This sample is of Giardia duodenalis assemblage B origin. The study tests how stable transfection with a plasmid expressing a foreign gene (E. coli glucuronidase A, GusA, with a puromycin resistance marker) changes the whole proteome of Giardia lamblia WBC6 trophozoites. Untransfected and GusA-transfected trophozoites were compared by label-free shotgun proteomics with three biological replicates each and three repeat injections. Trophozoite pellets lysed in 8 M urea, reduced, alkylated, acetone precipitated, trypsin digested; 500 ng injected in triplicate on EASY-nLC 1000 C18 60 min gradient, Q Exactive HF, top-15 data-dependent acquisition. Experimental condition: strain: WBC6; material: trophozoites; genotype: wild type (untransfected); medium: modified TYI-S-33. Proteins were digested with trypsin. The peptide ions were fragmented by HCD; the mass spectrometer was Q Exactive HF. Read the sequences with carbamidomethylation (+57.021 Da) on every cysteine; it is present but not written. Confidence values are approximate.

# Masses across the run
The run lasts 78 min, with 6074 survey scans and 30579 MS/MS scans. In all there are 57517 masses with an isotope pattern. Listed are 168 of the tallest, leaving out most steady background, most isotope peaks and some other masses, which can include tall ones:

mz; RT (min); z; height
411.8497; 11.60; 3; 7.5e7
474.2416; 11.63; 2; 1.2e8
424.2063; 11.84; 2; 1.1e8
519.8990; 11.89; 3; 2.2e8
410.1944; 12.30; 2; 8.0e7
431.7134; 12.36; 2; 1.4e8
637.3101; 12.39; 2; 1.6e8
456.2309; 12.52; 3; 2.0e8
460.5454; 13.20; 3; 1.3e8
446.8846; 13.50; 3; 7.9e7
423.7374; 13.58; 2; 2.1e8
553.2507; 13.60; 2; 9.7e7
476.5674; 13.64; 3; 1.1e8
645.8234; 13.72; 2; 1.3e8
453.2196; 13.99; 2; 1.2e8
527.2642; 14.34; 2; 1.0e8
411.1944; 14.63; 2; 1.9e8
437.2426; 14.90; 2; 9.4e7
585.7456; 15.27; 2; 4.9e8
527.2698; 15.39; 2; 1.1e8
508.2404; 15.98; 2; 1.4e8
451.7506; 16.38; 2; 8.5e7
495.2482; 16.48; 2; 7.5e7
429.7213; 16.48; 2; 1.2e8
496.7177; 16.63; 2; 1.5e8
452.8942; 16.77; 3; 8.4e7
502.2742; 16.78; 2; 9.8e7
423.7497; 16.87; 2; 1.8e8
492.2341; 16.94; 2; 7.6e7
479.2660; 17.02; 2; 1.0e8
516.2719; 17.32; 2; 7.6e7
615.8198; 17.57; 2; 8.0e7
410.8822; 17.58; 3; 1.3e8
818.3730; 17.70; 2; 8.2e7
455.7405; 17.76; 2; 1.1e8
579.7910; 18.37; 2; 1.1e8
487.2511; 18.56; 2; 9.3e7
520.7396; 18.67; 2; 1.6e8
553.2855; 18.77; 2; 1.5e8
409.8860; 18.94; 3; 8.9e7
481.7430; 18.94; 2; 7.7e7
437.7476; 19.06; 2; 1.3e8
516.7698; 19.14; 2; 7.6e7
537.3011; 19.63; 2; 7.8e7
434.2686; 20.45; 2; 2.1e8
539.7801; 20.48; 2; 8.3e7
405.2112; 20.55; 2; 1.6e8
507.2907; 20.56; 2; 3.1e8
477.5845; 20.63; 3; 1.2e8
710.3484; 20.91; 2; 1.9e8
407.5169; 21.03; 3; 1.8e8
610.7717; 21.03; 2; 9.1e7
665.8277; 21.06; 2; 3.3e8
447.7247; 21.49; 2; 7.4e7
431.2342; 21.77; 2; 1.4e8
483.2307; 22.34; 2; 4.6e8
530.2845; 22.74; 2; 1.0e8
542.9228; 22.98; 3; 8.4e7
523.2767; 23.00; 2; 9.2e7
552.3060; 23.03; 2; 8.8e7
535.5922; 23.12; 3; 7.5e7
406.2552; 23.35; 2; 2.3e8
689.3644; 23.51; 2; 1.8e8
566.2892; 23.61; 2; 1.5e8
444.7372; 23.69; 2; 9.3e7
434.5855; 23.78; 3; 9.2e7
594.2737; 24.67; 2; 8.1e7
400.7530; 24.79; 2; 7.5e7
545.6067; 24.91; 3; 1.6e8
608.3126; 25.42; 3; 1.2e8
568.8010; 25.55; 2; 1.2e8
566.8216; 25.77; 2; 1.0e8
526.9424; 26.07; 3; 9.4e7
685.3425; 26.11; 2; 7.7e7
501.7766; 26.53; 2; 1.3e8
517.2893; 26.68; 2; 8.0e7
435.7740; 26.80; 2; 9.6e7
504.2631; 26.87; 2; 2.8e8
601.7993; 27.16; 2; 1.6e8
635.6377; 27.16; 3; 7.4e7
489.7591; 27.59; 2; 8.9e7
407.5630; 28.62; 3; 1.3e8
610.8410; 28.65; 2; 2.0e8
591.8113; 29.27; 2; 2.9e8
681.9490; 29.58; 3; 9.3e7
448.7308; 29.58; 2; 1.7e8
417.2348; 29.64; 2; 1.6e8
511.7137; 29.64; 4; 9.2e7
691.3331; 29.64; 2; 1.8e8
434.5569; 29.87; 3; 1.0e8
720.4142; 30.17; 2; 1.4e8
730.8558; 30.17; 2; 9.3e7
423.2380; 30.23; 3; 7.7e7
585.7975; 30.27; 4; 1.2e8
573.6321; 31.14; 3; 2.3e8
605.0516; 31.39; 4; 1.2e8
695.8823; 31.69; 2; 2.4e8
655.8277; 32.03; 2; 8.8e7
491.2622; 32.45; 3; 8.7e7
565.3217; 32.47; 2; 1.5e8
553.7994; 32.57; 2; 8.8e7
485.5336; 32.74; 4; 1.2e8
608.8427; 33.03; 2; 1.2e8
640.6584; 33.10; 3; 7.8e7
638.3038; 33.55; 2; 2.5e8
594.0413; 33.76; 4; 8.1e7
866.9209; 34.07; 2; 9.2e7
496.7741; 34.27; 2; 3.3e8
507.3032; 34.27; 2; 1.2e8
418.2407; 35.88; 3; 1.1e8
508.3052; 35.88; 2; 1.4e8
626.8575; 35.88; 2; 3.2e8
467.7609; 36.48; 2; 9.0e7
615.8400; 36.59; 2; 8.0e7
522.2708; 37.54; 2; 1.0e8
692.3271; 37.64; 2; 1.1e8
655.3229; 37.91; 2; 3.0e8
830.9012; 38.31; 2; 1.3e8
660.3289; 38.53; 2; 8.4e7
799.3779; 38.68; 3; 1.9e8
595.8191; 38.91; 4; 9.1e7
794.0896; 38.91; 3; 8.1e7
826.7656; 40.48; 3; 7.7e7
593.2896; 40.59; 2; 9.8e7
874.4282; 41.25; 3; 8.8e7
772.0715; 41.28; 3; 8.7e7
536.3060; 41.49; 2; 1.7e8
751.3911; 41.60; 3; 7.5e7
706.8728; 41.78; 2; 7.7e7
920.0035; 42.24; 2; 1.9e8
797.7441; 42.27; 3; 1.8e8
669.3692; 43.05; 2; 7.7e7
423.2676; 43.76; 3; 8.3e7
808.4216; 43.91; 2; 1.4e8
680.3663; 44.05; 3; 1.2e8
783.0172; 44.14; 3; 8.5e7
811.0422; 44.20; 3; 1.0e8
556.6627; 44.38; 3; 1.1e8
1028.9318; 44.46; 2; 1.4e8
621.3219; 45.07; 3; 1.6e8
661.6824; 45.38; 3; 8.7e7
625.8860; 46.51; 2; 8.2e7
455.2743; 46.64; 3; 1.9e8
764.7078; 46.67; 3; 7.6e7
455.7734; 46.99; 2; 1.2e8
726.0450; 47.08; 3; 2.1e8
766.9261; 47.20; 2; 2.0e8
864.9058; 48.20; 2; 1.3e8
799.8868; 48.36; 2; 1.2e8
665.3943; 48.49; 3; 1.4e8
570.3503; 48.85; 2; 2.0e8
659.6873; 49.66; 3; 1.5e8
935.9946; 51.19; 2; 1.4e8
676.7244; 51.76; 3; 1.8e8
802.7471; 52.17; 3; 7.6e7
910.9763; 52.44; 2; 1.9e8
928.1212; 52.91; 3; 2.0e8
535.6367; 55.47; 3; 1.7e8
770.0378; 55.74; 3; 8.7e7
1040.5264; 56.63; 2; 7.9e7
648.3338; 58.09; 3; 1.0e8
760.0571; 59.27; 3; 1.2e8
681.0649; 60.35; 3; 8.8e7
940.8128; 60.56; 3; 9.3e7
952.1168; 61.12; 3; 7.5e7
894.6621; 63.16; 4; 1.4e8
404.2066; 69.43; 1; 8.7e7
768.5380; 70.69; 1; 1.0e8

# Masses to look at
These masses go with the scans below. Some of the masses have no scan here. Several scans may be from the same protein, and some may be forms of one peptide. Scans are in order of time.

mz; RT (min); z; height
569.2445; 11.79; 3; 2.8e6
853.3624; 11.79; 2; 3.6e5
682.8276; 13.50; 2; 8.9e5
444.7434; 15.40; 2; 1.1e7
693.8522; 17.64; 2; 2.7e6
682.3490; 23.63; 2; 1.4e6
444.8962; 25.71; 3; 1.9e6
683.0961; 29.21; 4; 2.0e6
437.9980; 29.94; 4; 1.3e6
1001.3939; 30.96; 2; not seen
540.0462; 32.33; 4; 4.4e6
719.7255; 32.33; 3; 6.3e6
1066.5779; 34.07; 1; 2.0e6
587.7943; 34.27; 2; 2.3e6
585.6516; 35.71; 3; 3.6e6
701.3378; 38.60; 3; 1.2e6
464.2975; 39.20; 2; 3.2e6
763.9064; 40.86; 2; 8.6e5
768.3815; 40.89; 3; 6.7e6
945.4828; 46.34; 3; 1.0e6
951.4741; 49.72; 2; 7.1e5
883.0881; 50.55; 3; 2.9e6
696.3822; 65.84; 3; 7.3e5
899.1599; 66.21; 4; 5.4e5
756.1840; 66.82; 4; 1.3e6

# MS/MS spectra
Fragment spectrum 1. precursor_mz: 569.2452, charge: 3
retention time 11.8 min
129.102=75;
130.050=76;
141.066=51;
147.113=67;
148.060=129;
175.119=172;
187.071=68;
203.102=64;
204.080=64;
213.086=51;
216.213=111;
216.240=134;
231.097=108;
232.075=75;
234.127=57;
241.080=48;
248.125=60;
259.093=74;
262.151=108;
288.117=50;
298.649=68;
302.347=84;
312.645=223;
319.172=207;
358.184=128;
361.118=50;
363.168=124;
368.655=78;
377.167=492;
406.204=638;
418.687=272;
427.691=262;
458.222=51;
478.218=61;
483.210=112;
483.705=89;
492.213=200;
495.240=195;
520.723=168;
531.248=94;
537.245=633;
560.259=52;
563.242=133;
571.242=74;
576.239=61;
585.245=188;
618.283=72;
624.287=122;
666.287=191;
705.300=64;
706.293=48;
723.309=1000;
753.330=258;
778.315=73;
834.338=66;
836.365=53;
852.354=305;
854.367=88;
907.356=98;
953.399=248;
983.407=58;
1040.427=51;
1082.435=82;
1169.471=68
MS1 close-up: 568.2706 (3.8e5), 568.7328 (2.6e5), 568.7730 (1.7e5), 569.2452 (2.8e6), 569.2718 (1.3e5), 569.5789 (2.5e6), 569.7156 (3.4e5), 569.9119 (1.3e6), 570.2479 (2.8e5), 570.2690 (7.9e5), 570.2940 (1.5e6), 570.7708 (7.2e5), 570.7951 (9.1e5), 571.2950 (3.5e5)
Sequences that fit: {"NSRHEETEGEMSGSR": "very high"}
Fragment assignments: {"175.12": "y1", "187.07": "internal-EG", "203.10": "internal-ET-28", "213.09": "internal-ET-18", "231.10": "internal-ET", "241.08": "internal-EE-18", "248.13": "b4^2", "259.09": "internal-EE", "262.15": "y2", "288.12": "internal-TEG", "312.65": "b5^2", "319.17": "y3", "358.18": "b3", "368.66": "b6-17^2", "377.17": "b6^2", "406.20": "y4", "418.69": "b7-18^2", "427.69": "b7^2", "478.22": "b4-17", "483.21": "b8-18^2", "492.21": "b8^2", "495.24": "b4", "520.72": "b9^2", "537.25": "y5", "563.24": "precursor-18^3", "576.24": "b10-18^2", "585.25": "b10^2", "624.29": "b5", "666.29": "y6", "705.30": "y7-18", "723.31": "y7", "753.33": "b6", "834.34": "y8-18", "836.37": "b7-18", "852.35": "y8", "854.37": "b7", "953.40": "y9", "1082.44": "y10", "1169.47": "b10"}

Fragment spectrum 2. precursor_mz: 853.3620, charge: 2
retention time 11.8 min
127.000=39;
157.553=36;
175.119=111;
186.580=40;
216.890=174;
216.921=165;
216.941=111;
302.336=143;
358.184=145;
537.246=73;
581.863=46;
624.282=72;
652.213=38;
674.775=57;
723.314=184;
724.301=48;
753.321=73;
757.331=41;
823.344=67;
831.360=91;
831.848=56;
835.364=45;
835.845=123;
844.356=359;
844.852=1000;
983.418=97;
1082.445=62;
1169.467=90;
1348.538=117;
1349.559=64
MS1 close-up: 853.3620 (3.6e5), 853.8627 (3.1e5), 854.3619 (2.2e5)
The same neutral mass as scan 1, at another charge and at about the same time. The peaks in common include that scan's b3, b5, b6, b10, y1, y5, y7 and y10.
Sequences that fit: {"NSRHEETEGEMSGSR": "high"}
Fragment assignments: {"175.12": "y1", "358.18": "b3", "537.25": "y5", "624.28": "b5", "674.78": "y12^2", "723.31": "y7", "753.32": "b6", "844.36": "precursor-18^2", "844.85": "precursor-17^2", "983.42": "b8", "1082.45": "y10", "1169.47": "b10", "1348.54": "y12"}

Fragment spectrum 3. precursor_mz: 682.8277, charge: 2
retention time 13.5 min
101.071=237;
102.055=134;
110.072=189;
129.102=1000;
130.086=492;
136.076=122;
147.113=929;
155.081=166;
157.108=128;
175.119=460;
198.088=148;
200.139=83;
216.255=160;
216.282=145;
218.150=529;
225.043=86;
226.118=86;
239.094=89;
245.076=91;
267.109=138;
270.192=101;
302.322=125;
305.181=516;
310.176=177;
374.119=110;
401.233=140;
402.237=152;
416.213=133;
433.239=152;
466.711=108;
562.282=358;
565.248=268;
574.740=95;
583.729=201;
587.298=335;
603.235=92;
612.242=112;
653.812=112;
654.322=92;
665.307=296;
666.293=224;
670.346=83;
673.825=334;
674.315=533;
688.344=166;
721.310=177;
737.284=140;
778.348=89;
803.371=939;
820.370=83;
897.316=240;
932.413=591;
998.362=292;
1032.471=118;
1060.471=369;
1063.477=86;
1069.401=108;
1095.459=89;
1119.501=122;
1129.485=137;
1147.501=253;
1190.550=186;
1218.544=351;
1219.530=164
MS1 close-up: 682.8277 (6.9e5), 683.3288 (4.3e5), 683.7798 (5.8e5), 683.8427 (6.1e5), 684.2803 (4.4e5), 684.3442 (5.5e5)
Sequences that fit: {"RIMGETDEQSAK": "very high"}
Fragment assignments: {"101.07": "immonium Q", "102.06": "immonium E", "129.10": "y1-18", "130.09": "y1-17", "147.11": "y1", "200.14": "y2-18", "218.15": "y2", "245.08": "internal-DE", "270.19": "b2", "305.18": "y3", "401.23": "b3", "416.21": "y4-17", "433.24": "y4", "466.71": "b8^2", "562.28": "y5", "565.25": "b10-18^2", "587.30": "b5", "673.83": "precursor-18^2", "674.32": "precursor-17^2", "688.34": "b6", "803.37": "b7", "932.41": "b8", "1032.47": "a9", "1060.47": "b9", "1095.46": "y10", "1119.50": "a10", "1129.49": "b10-18", "1147.50": "b10", "1190.55": "a11", "1218.54": "b11"}

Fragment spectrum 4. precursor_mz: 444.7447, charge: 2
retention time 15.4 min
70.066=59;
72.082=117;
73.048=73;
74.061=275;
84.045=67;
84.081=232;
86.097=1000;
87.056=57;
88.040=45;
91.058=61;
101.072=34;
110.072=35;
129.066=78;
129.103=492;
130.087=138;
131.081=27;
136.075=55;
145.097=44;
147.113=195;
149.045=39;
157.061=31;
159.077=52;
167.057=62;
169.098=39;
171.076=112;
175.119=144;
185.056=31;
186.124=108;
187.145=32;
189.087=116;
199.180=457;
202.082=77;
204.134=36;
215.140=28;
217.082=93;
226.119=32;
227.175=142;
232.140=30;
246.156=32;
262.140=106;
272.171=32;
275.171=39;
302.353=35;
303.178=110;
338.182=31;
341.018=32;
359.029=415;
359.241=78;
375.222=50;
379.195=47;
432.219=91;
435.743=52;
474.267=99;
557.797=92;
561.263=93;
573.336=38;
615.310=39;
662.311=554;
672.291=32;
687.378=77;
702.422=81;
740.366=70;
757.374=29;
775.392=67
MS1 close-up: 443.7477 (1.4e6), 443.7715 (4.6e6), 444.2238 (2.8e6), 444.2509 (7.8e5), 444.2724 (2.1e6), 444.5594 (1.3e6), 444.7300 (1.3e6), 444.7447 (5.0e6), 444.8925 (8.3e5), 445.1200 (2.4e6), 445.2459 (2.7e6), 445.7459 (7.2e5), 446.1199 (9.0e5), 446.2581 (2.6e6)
Sequences that fit: {"LLTEEQR": "very high"}
Fragment assignments: {"74.06": "immonium T", "84.05": "immonium E-18", "86.10": "immonium L/I", "101.07": "immonium Q", "175.12": "y1", "199.18": "a2", "227.18": "b2", "303.18": "y2", "379.20": "y6-18^2", "432.22": "y3", "435.74": "precursor-18^2", "561.26": "y4", "662.31": "y5", "757.37": "y6-18", "775.39": "y6"}
Likely also present: SNNVDIAR (2+), giving b2 202.08, y2 246.16, y3 359.24, y4 474.27, y5 573.34, y6 687.38

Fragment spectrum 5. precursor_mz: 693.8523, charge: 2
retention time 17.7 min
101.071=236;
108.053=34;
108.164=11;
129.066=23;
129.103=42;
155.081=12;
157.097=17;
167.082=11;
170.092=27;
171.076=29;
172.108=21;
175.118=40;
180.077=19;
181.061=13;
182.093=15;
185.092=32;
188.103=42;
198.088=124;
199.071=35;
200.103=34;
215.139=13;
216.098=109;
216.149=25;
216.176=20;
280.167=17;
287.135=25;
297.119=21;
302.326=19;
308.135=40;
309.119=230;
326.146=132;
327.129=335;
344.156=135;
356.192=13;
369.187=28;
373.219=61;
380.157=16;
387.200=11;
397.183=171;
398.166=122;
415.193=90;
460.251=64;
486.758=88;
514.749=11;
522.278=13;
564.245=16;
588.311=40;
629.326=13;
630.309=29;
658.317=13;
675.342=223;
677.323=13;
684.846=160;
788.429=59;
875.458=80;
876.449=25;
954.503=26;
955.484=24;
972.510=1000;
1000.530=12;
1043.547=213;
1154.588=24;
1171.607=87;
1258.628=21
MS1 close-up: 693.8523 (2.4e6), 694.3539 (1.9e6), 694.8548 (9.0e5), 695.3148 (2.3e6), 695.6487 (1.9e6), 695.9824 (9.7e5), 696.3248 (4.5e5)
Sequences that fit: {"QSQAPSISQSPTR": "very high"}
Fragment assignments: {"101.07": "a1", "157.10": "internal-PS-28", "167.08": "internal-PS-18", "172.11": "internal-QA-28", "175.12": "y1", "185.09": "internal-PS", "188.10": "a2", "198.09": "b2-18", "199.07": "b2-17", "200.10": "internal-QA", "216.10": "b2", "287.14": "internal-SQA", "326.15": "b3-18", "327.13": "b3-17", "344.16": "b3", "356.19": "y3-17", "373.22": "y3", "387.20": "a4", "397.18": "b4-18", "398.17": "b4-17", "415.19": "b4", "460.25": "y4", "486.76": "y9^2", "522.28": "y10^2", "588.31": "y5", "658.32": "y6-17", "675.34": "y6", "684.85": "precursor-18^2", "788.43": "y7", "875.46": "y8", "954.50": "y9-18", "955.48": "y9-17", "972.51": "y9", "1043.55": "y10", "1154.59": "y11-17", "1171.61": "y11", "1258.63": "y12"}

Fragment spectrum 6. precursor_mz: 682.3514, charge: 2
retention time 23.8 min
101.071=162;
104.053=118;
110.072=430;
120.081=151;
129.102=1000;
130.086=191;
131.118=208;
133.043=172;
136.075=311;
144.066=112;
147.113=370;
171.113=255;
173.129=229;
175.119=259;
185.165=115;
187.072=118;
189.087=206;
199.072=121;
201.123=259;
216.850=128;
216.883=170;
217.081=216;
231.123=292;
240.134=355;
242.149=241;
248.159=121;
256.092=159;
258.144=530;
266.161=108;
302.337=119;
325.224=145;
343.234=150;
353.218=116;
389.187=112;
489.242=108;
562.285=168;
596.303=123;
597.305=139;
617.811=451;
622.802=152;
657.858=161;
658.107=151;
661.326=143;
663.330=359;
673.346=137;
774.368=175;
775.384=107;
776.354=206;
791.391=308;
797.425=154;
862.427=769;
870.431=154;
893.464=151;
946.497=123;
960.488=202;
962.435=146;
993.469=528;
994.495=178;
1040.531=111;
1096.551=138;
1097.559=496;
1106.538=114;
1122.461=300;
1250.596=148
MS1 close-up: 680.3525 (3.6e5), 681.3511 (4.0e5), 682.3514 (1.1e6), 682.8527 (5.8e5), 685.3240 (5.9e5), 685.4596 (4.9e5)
Sequences that fit: {"IGSLMAQTSEQAK": "high"}
Fragment assignments: {"101.07": "immonium Q", "104.05": "immonium M", "129.10": "y1-18", "130.09": "y1-17", "147.11": "y1", "171.11": "b2", "201.12": "y2-17", "240.13": "b3-18", "258.14": "b3", "353.22": "b4-18", "389.19": "internal-GSLM", "562.29": "y5", "597.31": "y11^2", "663.33": "y6", "673.35": "precursor-18^2", "774.37": "y7-17", "791.39": "y7", "862.43": "y8", "993.47": "y9", "1106.54": "y10", "1250.60": "y12"}

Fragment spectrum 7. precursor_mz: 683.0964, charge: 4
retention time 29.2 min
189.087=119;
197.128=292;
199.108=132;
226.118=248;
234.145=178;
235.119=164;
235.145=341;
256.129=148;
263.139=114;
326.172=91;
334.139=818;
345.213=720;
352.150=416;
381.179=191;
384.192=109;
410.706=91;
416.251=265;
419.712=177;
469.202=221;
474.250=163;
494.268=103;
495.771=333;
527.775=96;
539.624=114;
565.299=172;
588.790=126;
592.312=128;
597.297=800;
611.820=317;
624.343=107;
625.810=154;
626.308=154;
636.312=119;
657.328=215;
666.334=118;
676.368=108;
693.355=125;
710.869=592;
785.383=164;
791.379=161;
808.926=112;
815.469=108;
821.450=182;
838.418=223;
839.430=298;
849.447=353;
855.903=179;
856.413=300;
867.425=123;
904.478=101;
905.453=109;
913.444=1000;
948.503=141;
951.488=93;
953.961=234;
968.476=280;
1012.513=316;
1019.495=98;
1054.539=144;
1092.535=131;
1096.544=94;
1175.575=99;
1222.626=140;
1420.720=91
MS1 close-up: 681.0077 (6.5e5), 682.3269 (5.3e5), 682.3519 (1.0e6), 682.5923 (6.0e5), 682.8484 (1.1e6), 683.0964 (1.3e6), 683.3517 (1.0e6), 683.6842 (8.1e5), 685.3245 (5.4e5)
Sequences that fit: {"KGAFTSTKPVEYSPEDERIPYNAK via the M+2 peak": "high"}
Fragment assignments: {"495.77": "y8^2", "565.30": "b11-17^2", "592.31": "b6", "636.31": "y16^3", "657.33": "y11-18^2", "666.33": "y11^2", "693.36": "b7", "791.38": "y13^2", "821.45": "b8", "855.90": "y14^2", "953.96": "y16^2"}

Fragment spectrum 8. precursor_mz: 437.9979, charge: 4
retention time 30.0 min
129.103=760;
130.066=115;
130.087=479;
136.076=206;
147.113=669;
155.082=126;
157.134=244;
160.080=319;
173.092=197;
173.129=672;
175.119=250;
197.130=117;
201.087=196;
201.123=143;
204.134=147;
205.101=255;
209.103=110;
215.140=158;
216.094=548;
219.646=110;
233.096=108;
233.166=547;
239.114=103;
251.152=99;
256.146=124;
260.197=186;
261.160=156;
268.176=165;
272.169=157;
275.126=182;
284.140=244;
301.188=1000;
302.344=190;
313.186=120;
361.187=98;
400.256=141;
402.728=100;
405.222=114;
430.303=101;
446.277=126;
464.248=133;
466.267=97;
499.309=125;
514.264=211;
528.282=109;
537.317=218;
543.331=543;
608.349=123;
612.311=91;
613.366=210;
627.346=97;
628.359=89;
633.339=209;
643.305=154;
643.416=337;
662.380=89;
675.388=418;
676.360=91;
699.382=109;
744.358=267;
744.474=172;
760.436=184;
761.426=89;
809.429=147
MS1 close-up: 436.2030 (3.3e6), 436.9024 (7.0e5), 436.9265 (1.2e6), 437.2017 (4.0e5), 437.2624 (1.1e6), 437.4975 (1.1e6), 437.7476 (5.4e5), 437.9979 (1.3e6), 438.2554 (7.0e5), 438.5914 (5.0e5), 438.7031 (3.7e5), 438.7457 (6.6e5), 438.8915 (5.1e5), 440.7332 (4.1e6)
Sequences that fit: no confident match

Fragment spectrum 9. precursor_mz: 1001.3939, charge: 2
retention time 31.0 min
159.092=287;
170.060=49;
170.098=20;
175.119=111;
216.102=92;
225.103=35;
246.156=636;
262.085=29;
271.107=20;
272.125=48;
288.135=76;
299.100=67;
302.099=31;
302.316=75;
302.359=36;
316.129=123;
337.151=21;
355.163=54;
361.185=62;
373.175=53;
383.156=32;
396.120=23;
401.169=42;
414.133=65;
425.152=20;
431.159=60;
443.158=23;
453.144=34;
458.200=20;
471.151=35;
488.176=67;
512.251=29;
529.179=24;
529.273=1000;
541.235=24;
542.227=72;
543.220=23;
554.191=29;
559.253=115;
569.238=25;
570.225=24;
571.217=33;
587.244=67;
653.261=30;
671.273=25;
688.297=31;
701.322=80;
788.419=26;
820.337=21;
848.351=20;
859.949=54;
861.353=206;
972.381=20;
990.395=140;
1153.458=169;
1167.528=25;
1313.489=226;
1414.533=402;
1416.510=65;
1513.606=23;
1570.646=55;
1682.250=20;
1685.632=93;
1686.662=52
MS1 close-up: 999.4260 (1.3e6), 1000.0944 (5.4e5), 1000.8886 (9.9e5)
Sequences that fit: {"WEDGVTCYECGDPADAR via the M+1 peak": "very high"}
Fragment assignments: {"159.09": "immonium W", "175.12": "y1", "246.16": "y2", "262.09": "internal-TC", "272.13": "internal-DGV", "288.14": "a2", "302.10": "internal-EDG", "316.13": "b2", "355.16": "internal-PADA", "361.19": "y3", "373.18": "internal-DGVT", "401.17": "internal-EDGV", "425.15": "internal-TCY", "431.16": "b3", "453.14": "internal-CYE", "488.18": "b4", "512.25": "y5-17", "529.27": "y5", "554.19": "internal-TCYE", "559.25": "a5", "569.24": "b5-18", "587.24": "b5", "688.30": "b6", "701.32": "y7", "861.35": "y8", "972.38": "y9-18", "990.40": "y9", "1153.46": "y10", "1313.49": "y11", "1414.53": "y12", "1513.61": "y13"}

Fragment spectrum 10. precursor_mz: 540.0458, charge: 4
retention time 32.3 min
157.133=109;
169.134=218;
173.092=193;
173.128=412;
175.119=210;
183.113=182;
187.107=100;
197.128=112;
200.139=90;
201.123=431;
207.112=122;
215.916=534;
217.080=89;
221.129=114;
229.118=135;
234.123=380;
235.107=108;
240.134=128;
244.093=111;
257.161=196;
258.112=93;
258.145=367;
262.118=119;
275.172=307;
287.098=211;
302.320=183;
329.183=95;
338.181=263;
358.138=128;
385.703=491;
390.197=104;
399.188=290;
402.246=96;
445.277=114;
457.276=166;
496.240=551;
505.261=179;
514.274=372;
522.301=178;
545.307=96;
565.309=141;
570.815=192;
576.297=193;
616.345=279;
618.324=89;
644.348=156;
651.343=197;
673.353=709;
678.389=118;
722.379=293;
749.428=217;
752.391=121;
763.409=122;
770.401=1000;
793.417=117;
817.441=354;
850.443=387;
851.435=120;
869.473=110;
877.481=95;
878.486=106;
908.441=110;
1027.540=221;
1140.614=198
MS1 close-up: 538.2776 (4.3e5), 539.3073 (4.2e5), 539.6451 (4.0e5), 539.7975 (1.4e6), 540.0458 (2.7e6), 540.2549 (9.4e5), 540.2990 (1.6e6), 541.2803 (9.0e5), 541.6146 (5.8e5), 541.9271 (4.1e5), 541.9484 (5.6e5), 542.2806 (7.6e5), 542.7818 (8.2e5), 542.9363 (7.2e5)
Sequences that fit: {"KAEKPVTDSAIFVPPSVDQK via the M+1 peak": "very high"}
Fragment assignments: {"169.13": "internal-PV-28", "173.13": "internal-VT-28", "183.11": "b2-17", "187.11": "internal-SV", "197.13": "internal-PV", "200.14": "b2", "201.12": "internal-VT", "217.08": "internal-TD", "244.09": "internal-DQ", "257.16": "y2-18", "258.15": "y2-17", "275.17": "y2", "329.18": "b3", "385.70": "y7^2", "390.20": "y3", "399.19": "internal-PSVD", "457.28": "b4", "496.24": "internal-PPSVD", "505.26": "b10-18^2", "514.27": "b10^2", "565.31": "y10^2", "570.82": "b11^2", "576.30": "y5", "644.35": "b12^2", "673.35": "y6", "752.39": "y14^2", "770.40": "y7", "793.42": "y15-17^2", "850.44": "y16^2", "869.47": "b8", "1027.54": "b10", "1140.61": "b11"}

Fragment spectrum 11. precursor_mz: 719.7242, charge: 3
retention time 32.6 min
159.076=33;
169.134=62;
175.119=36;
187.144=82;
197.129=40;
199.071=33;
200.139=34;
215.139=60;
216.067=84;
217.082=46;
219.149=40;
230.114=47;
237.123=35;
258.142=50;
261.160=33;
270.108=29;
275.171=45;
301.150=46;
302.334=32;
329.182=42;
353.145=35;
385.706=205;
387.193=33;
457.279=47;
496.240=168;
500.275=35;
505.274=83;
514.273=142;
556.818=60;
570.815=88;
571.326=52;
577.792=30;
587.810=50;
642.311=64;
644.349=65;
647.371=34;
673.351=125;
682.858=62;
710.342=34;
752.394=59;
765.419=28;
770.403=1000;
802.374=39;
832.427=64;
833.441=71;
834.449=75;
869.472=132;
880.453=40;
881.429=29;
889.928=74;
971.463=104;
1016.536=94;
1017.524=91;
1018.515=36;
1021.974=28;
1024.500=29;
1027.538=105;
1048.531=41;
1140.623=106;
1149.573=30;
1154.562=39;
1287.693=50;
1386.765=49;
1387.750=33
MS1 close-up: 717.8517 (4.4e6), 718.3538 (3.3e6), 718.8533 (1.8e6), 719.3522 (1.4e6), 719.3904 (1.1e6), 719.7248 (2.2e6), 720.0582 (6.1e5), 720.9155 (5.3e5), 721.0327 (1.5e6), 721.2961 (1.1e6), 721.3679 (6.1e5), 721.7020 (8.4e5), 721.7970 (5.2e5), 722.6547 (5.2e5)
Sequences that fit: {"KAEKPVTDSAIFVPPSVDQK via the M+1 peak": "very high"}
Fragment assignments: {"159.08": "internal-SA", "169.13": "internal-PV-28", "197.13": "internal-PV", "199.07": "internal-TD-18", "200.14": "b2", "217.08": "internal-TD", "258.14": "y2-17", "261.16": "internal-IF", "275.17": "y2", "329.18": "b3", "385.71": "y7^2", "457.28": "b4", "496.24": "internal-PPSVD", "514.27": "b10^2", "570.82": "b11^2", "644.35": "b12^2", "673.35": "y6", "752.39": "y14^2", "770.40": "y7", "834.45": "b16^2", "869.47": "b8", "1016.54": "y9", "1027.54": "b10", "1140.62": "b11", "1287.69": "b12", "1386.77": "b13"}

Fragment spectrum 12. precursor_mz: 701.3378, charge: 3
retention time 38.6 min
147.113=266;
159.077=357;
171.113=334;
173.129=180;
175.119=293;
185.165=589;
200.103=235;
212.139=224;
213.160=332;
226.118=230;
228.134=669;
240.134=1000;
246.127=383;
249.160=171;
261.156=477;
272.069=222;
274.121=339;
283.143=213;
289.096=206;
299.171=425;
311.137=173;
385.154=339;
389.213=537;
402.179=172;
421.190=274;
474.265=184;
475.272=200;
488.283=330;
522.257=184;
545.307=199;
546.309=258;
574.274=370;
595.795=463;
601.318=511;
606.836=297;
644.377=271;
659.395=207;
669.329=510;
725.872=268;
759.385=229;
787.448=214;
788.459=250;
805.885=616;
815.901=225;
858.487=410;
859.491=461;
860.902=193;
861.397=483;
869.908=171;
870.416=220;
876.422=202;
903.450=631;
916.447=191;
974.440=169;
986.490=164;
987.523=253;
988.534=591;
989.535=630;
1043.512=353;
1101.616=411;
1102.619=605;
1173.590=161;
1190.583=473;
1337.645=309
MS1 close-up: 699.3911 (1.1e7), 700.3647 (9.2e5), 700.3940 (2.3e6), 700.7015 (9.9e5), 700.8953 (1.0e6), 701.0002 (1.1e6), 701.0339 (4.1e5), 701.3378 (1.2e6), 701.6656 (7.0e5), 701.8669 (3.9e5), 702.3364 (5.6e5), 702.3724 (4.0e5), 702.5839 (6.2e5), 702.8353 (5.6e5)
Sequences that fit: unassigned

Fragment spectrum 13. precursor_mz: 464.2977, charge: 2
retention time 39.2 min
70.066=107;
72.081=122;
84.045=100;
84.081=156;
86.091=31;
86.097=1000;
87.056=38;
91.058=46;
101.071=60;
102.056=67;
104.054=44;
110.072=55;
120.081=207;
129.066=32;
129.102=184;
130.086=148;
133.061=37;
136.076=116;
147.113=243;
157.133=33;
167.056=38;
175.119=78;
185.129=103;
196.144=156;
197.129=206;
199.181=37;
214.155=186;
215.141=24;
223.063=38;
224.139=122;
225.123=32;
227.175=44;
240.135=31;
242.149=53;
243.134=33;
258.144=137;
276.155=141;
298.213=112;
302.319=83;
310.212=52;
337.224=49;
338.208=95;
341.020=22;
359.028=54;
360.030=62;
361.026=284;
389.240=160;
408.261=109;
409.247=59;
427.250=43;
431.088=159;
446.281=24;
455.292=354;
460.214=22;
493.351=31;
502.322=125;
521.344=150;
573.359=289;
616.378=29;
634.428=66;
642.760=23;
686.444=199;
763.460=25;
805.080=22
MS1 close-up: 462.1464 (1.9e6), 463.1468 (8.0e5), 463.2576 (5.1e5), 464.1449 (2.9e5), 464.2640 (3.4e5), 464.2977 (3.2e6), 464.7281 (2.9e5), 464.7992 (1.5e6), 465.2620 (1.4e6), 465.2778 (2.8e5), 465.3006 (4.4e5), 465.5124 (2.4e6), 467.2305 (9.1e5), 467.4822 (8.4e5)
Sequences that fit: {"QLIALLEK": "very high"}
Fragment assignments: {"84.05": "immonium E-18", "84.08": "immonium K-17", "86.10": "immonium L/I", "101.07": "a1", "102.06": "immonium E", "129.10": "y1-18", "130.09": "y1-17", "147.11": "y1", "157.13": "internal-IA-28", "185.13": "internal-IA", "199.18": "internal-LI-28", "214.16": "a2", "224.14": "b2-18", "225.12": "b2-17", "227.18": "internal-LI", "242.15": "b2", "243.13": "internal-LE", "258.14": "y2-18", "276.16": "y2", "298.21": "internal-LIA", "337.22": "b3-18", "338.21": "b3-17", "389.24": "y3", "408.26": "b4-18", "409.25": "b4-17", "455.29": "precursor-18^2", "502.32": "y4", "521.34": "b5-18", "573.36": "y5", "634.43": "b6-18", "686.44": "y6"}

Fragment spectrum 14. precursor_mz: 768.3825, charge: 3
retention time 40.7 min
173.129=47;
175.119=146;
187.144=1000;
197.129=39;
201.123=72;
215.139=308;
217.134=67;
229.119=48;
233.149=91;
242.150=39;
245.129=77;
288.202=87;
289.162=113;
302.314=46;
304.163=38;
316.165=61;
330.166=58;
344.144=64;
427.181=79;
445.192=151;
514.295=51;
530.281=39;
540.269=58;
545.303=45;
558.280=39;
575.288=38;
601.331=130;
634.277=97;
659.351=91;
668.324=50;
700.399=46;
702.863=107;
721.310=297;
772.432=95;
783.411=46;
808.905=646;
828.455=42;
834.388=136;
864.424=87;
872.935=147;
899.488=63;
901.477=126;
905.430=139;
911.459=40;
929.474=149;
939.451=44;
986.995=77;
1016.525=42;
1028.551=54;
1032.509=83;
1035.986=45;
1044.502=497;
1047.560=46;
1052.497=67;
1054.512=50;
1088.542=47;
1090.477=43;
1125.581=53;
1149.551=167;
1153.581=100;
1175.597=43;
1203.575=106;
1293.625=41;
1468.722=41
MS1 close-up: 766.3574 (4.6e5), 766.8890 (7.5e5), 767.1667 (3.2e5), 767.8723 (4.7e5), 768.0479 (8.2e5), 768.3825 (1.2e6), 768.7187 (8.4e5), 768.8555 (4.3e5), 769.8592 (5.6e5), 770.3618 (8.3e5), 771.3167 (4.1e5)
Sequences that fit: {"TIDDLQPDRVPFAISSEENR via the M+1 peak": "very high"}
Fragment assignments: {"173.13": "internal-IS-28", "175.12": "y1", "187.14": "a2", "197.13": "b2-18", "201.12": "internal-IS", "215.14": "b2", "217.13": "internal-PF-28", "229.12": "internal-ID", "242.15": "internal-LQ", "245.13": "internal-PF", "289.16": "y2", "316.17": "internal-PFA", "330.17": "b3", "344.14": "internal-IDD", "427.18": "b4-18", "445.19": "b4", "530.28": "a5", "540.27": "b5-18", "558.28": "b5", "634.28": "y5", "668.32": "b6-18", "702.86": "y12^2", "721.31": "y6", "808.91": "y14^2", "834.39": "y7", "864.42": "y15-17^2", "872.94": "y15^2", "905.43": "y8", "929.47": "y16^2", "987.00": "y17^2", "1035.99": "y18-17^2", "1044.50": "y18^2", "1052.50": "y9", "1054.51": "b9", "1125.58": "a10", "1149.55": "y10", "1153.58": "b10"}

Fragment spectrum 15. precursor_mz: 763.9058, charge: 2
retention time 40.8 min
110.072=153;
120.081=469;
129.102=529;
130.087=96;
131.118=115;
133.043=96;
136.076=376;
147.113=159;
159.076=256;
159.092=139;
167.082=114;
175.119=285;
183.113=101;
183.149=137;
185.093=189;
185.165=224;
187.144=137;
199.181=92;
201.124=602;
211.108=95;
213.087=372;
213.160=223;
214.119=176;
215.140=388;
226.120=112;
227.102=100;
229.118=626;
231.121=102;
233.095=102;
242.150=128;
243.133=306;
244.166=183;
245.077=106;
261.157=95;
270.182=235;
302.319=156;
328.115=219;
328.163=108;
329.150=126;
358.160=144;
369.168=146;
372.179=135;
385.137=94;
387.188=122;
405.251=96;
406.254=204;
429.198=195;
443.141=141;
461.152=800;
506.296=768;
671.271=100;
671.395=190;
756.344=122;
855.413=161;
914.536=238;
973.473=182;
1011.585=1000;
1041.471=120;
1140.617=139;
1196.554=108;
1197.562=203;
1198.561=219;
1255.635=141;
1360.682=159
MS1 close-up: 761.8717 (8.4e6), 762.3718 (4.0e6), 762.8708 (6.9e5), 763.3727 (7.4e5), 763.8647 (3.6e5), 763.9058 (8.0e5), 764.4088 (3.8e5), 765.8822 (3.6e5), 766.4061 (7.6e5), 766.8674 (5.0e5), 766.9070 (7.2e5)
Sequences that fit: {"SALDEPPSESLLLR": "high"}
Fragment assignments: {"159.08": "b2", "175.12": "y1", "244.17": "a3", "358.16": "internal-LDE", "387.19": "b4", "429.20": "internal-ALDE", "506.30": "y9^2", "914.54": "y8", "1011.59": "y9", "1140.62": "y10"}

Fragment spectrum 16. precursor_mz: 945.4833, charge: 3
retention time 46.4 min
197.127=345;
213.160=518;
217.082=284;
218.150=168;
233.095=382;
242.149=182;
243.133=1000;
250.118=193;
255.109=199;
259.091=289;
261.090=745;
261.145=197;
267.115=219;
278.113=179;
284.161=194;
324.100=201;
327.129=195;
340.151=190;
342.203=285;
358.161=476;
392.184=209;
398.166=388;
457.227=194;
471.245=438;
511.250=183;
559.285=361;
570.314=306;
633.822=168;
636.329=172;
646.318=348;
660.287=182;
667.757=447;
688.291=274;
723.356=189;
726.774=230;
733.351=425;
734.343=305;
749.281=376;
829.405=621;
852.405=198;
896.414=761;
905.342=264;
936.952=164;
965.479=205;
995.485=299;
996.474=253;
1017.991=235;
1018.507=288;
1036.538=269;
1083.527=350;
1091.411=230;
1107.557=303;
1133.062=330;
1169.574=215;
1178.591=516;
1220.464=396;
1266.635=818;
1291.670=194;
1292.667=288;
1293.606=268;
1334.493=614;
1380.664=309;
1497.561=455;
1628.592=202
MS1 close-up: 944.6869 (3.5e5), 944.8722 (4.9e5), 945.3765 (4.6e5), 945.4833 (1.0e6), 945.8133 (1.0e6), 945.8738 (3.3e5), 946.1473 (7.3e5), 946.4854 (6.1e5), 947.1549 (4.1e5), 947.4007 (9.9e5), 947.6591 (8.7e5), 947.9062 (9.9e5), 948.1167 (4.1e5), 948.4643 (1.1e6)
Sequences that fit: {"LVEEVVMADLQNINPPKDPNEEAAAK": "high"}
Fragment assignments: {"213.16": "b2", "218.15": "y2", "327.13": "internal-DPN", "340.15": "internal-VEE-18", "342.20": "b3", "358.16": "internal-VEE", "457.23": "internal-VEEV", "471.25": "b4", "570.31": "b5", "633.82": "y12^2", "829.41": "y8", "1083.53": "y20^2", "1133.06": "y21^2", "1169.57": "y11", "1266.64": "y12", "1380.66": "y13"}

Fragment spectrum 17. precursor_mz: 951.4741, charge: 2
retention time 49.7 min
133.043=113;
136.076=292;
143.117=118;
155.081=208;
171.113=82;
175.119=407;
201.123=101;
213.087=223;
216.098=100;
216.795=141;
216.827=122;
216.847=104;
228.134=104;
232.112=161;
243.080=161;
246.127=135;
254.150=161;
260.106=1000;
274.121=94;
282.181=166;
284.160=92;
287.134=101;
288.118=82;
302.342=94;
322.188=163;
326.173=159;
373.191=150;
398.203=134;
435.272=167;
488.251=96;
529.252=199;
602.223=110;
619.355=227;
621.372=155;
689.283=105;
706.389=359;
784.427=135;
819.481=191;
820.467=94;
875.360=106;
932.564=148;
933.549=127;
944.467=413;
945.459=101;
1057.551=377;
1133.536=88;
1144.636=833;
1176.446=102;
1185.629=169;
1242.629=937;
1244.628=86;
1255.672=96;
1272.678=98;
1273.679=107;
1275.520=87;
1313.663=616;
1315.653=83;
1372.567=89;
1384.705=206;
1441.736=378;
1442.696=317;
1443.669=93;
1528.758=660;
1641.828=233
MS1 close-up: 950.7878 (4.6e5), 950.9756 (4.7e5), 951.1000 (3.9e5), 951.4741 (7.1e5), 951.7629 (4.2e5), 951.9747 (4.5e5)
Sequences that fit: none found

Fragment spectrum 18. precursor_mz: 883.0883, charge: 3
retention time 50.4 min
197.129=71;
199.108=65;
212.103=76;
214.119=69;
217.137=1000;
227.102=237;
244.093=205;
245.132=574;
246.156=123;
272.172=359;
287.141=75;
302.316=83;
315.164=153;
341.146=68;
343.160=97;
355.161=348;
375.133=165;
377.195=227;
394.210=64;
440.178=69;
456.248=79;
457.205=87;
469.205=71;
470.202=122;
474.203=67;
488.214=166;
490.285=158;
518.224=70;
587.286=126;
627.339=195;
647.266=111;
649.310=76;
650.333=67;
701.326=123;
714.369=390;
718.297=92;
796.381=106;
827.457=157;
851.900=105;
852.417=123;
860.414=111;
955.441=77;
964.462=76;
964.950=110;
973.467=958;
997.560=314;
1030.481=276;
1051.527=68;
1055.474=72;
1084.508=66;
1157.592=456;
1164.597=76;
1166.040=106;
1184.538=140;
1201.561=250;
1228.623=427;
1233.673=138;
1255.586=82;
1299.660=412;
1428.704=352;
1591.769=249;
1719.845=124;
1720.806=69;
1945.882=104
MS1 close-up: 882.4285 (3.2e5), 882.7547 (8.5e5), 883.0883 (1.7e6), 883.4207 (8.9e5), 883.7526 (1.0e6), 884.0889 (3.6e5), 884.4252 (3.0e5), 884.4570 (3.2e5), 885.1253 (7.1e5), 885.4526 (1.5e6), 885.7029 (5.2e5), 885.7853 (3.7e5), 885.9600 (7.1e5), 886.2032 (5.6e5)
Sequences that fit: {"LMAGDVNPEQYEAACLGLSHLMAR via the M+1 peak": "very high"}
Fragment assignments: {"199.11": "internal-PE-28", "212.10": "internal-NP", "214.12": "internal-VN", "217.14": "a2", "227.10": "internal-PE", "244.09": "internal-AGD", "245.13": "b2", "246.16": "y2", "341.15": "internal-NPE", "343.16": "internal-AGDV", "355.16": "internal-PEQ", "375.13": "internal-MAGD", "377.20": "y3", "469.21": "internal-NPEQ", "470.20": "b5-18", "488.21": "b5", "490.29": "y4", "518.22": "internal-PEQY", "587.29": "b6", "627.34": "y5", "647.27": "internal-PEQYE", "650.33": "y12^2", "701.33": "b7", "714.37": "y6", "718.30": "internal-PEQYEA", "796.38": "y14^2", "827.46": "y7", "851.90": "y15-17^2", "860.41": "y15^2", "964.46": "y17-18^2", "964.95": "y17-17^2", "973.47": "y17^2", "997.56": "y9", "1030.48": "y18^2", "1055.47": "b10", "1157.59": "y10", "1166.04": "y21^2", "1201.56": "y22^2", "1228.62": "y11", "1299.66": "y12", "1428.70": "y13", "1591.77": "y14", "1719.85": "y15"}

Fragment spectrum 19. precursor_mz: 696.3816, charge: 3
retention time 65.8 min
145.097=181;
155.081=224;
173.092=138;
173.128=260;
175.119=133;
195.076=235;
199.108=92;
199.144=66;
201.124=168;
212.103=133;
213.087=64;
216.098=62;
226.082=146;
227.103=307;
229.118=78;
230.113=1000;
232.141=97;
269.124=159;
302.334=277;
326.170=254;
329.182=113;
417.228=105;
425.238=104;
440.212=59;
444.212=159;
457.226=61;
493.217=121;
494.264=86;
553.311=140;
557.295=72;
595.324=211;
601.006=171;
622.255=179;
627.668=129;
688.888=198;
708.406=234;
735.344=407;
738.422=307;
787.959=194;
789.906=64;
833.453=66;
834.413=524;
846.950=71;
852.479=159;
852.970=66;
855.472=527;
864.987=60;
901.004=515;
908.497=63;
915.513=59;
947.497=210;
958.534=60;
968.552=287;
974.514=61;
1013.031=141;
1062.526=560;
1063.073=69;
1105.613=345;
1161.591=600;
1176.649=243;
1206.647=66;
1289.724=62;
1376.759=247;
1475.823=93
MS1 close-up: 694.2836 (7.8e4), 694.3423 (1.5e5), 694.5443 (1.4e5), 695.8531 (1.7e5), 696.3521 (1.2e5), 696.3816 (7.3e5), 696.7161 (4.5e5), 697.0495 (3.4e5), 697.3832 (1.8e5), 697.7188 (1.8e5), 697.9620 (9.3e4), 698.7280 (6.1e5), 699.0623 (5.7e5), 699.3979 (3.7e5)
Sequences that fit: {"ATNPEVVSLAHLFLTYVGR": "very high"}
Fragment assignments: {"145.10": "a2", "155.08": "b2-18", "173.09": "b2", "175.12": "y1", "232.14": "y2", "269.12": "b3-18", "326.17": "internal-PEV", "425.24": "internal-PEVV", "440.21": "internal-NPEV", "553.31": "y9^2", "595.32": "y5", "601.01": "y16^3", "688.89": "y12^2", "708.41": "y6", "738.42": "y13^2", "787.96": "y14^2", "852.48": "y15^2", "855.47": "y7", "901.00": "y16^2", "968.55": "y8", "1105.61": "y9", "1176.65": "y10", "1289.72": "y11", "1376.76": "y12", "1475.82": "y13"}
Likely also present: TQVDIVLECTGR (2+), giving b2 230.11, b3 329.18, b4 444.21, y4 493.22, b5 557.30, y6 735.34, y7 834.41, y8 947.50, y9 1062.53, y10 1161.59

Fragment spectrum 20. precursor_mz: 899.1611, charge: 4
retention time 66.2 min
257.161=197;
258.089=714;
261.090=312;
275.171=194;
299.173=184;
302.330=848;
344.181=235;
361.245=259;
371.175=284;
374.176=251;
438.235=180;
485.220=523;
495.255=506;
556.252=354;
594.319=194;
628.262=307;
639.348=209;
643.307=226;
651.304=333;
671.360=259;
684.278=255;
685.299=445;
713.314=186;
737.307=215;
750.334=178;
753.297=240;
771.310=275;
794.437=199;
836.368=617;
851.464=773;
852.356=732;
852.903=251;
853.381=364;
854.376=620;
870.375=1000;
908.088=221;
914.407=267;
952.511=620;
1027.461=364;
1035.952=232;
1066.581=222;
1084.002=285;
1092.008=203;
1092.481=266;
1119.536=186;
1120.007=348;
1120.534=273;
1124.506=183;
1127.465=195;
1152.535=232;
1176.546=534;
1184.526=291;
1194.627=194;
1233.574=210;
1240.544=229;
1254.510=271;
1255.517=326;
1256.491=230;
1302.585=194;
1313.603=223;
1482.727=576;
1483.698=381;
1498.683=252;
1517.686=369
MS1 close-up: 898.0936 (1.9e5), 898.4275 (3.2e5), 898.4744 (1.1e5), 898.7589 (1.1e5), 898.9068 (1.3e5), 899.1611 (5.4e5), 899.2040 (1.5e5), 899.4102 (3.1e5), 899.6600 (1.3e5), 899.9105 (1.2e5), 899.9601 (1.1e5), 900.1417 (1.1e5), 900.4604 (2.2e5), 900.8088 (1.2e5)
Sequences that fit: unknown

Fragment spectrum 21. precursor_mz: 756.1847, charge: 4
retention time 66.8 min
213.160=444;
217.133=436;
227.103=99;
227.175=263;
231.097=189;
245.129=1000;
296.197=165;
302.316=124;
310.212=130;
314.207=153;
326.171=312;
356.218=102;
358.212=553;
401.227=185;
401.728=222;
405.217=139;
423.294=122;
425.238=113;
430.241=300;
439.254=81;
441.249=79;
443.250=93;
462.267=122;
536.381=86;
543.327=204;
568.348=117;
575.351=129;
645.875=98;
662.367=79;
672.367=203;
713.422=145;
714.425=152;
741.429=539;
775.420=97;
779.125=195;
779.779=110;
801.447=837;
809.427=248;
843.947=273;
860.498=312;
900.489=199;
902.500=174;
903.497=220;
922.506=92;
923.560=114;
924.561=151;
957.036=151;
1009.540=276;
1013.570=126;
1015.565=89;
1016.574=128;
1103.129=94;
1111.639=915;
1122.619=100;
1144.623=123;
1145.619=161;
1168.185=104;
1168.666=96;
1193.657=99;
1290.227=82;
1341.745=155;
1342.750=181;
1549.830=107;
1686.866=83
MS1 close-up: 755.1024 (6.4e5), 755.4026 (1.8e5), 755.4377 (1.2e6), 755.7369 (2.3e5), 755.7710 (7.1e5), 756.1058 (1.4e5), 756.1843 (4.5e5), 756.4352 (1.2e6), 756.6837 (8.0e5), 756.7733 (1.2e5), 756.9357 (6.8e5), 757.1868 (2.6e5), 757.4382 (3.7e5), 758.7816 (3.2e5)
Sequences that fit: {"VITEPFLPVLLLHNELAISLHELPASR": "very high"}
Fragment assignments: {"213.16": "b2", "227.10": "internal-EP", "227.18": "internal-LL", "231.10": "internal-TE", "245.13": "y2-17", "296.20": "b3-18", "310.21": "internal-LPV", "314.21": "b3", "358.21": "internal-PFL", "405.22": "y7^2", "423.29": "internal-LPVL", "425.24": "b4-18", "430.24": "y4", "443.25": "b4", "536.38": "internal-PVLLL", "543.33": "y5", "672.37": "y6", "741.43": "y20^3", "775.42": "y14^2", "779.13": "y21^3", "809.43": "y7", "843.95": "y15^2", "860.50": "y23^3", "900.49": "y16^2", "903.50": "y24^3", "922.51": "y8", "957.04": "y17^2", "1009.54": "y9", "1013.57": "y18^2", "1103.13": "y20-17^2", "1111.64": "y20^2", "1122.62": "y10", "1168.19": "y21^2", "1193.66": "y11", "1290.23": "y23^2", "1549.83": "y14", "1686.87": "y15"}

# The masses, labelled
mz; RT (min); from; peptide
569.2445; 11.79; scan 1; NSRHEETEGEMSGSR
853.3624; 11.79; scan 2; NSRHEETEGEMSGSR
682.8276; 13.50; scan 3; RIMGETDEQSAK
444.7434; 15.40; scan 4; LLTEEQR
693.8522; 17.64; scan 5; QSQAPSISQSPTR
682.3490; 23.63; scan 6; IGSLMAQTSEQAK
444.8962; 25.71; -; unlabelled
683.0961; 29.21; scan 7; KGAFTSTKPVEYSPEDERIPYNAK via the M+2 peak
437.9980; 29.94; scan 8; unlabelled
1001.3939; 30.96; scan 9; WEDGVTCYECGDPADAR via the M+1 peak
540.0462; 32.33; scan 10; KAEKPVTDSAIFVPPSVDQK via the M+1 peak
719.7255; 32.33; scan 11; KAEKPVTDSAIFVPPSVDQK via the M+1 peak
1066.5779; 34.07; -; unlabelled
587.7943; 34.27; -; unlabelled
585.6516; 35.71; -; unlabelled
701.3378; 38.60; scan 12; unlabelled
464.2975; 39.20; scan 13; QLIALLEK
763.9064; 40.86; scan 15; SALDEPPSESLLLR
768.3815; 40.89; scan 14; TIDDLQPDRVPFAISSEENR via the M+1 peak
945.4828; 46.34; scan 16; LVEEVVMADLQNINPPKDPNEEAAAK
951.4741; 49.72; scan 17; unlabelled
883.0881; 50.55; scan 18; LMAGDVNPEQYEAACLGLSHLMAR via the M+1 peak
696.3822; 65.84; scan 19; ATNPEVVSLAHLFLTYVGR
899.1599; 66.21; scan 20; unlabelled
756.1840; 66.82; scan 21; VITEPFLPVLLLHNELAISLHELPASR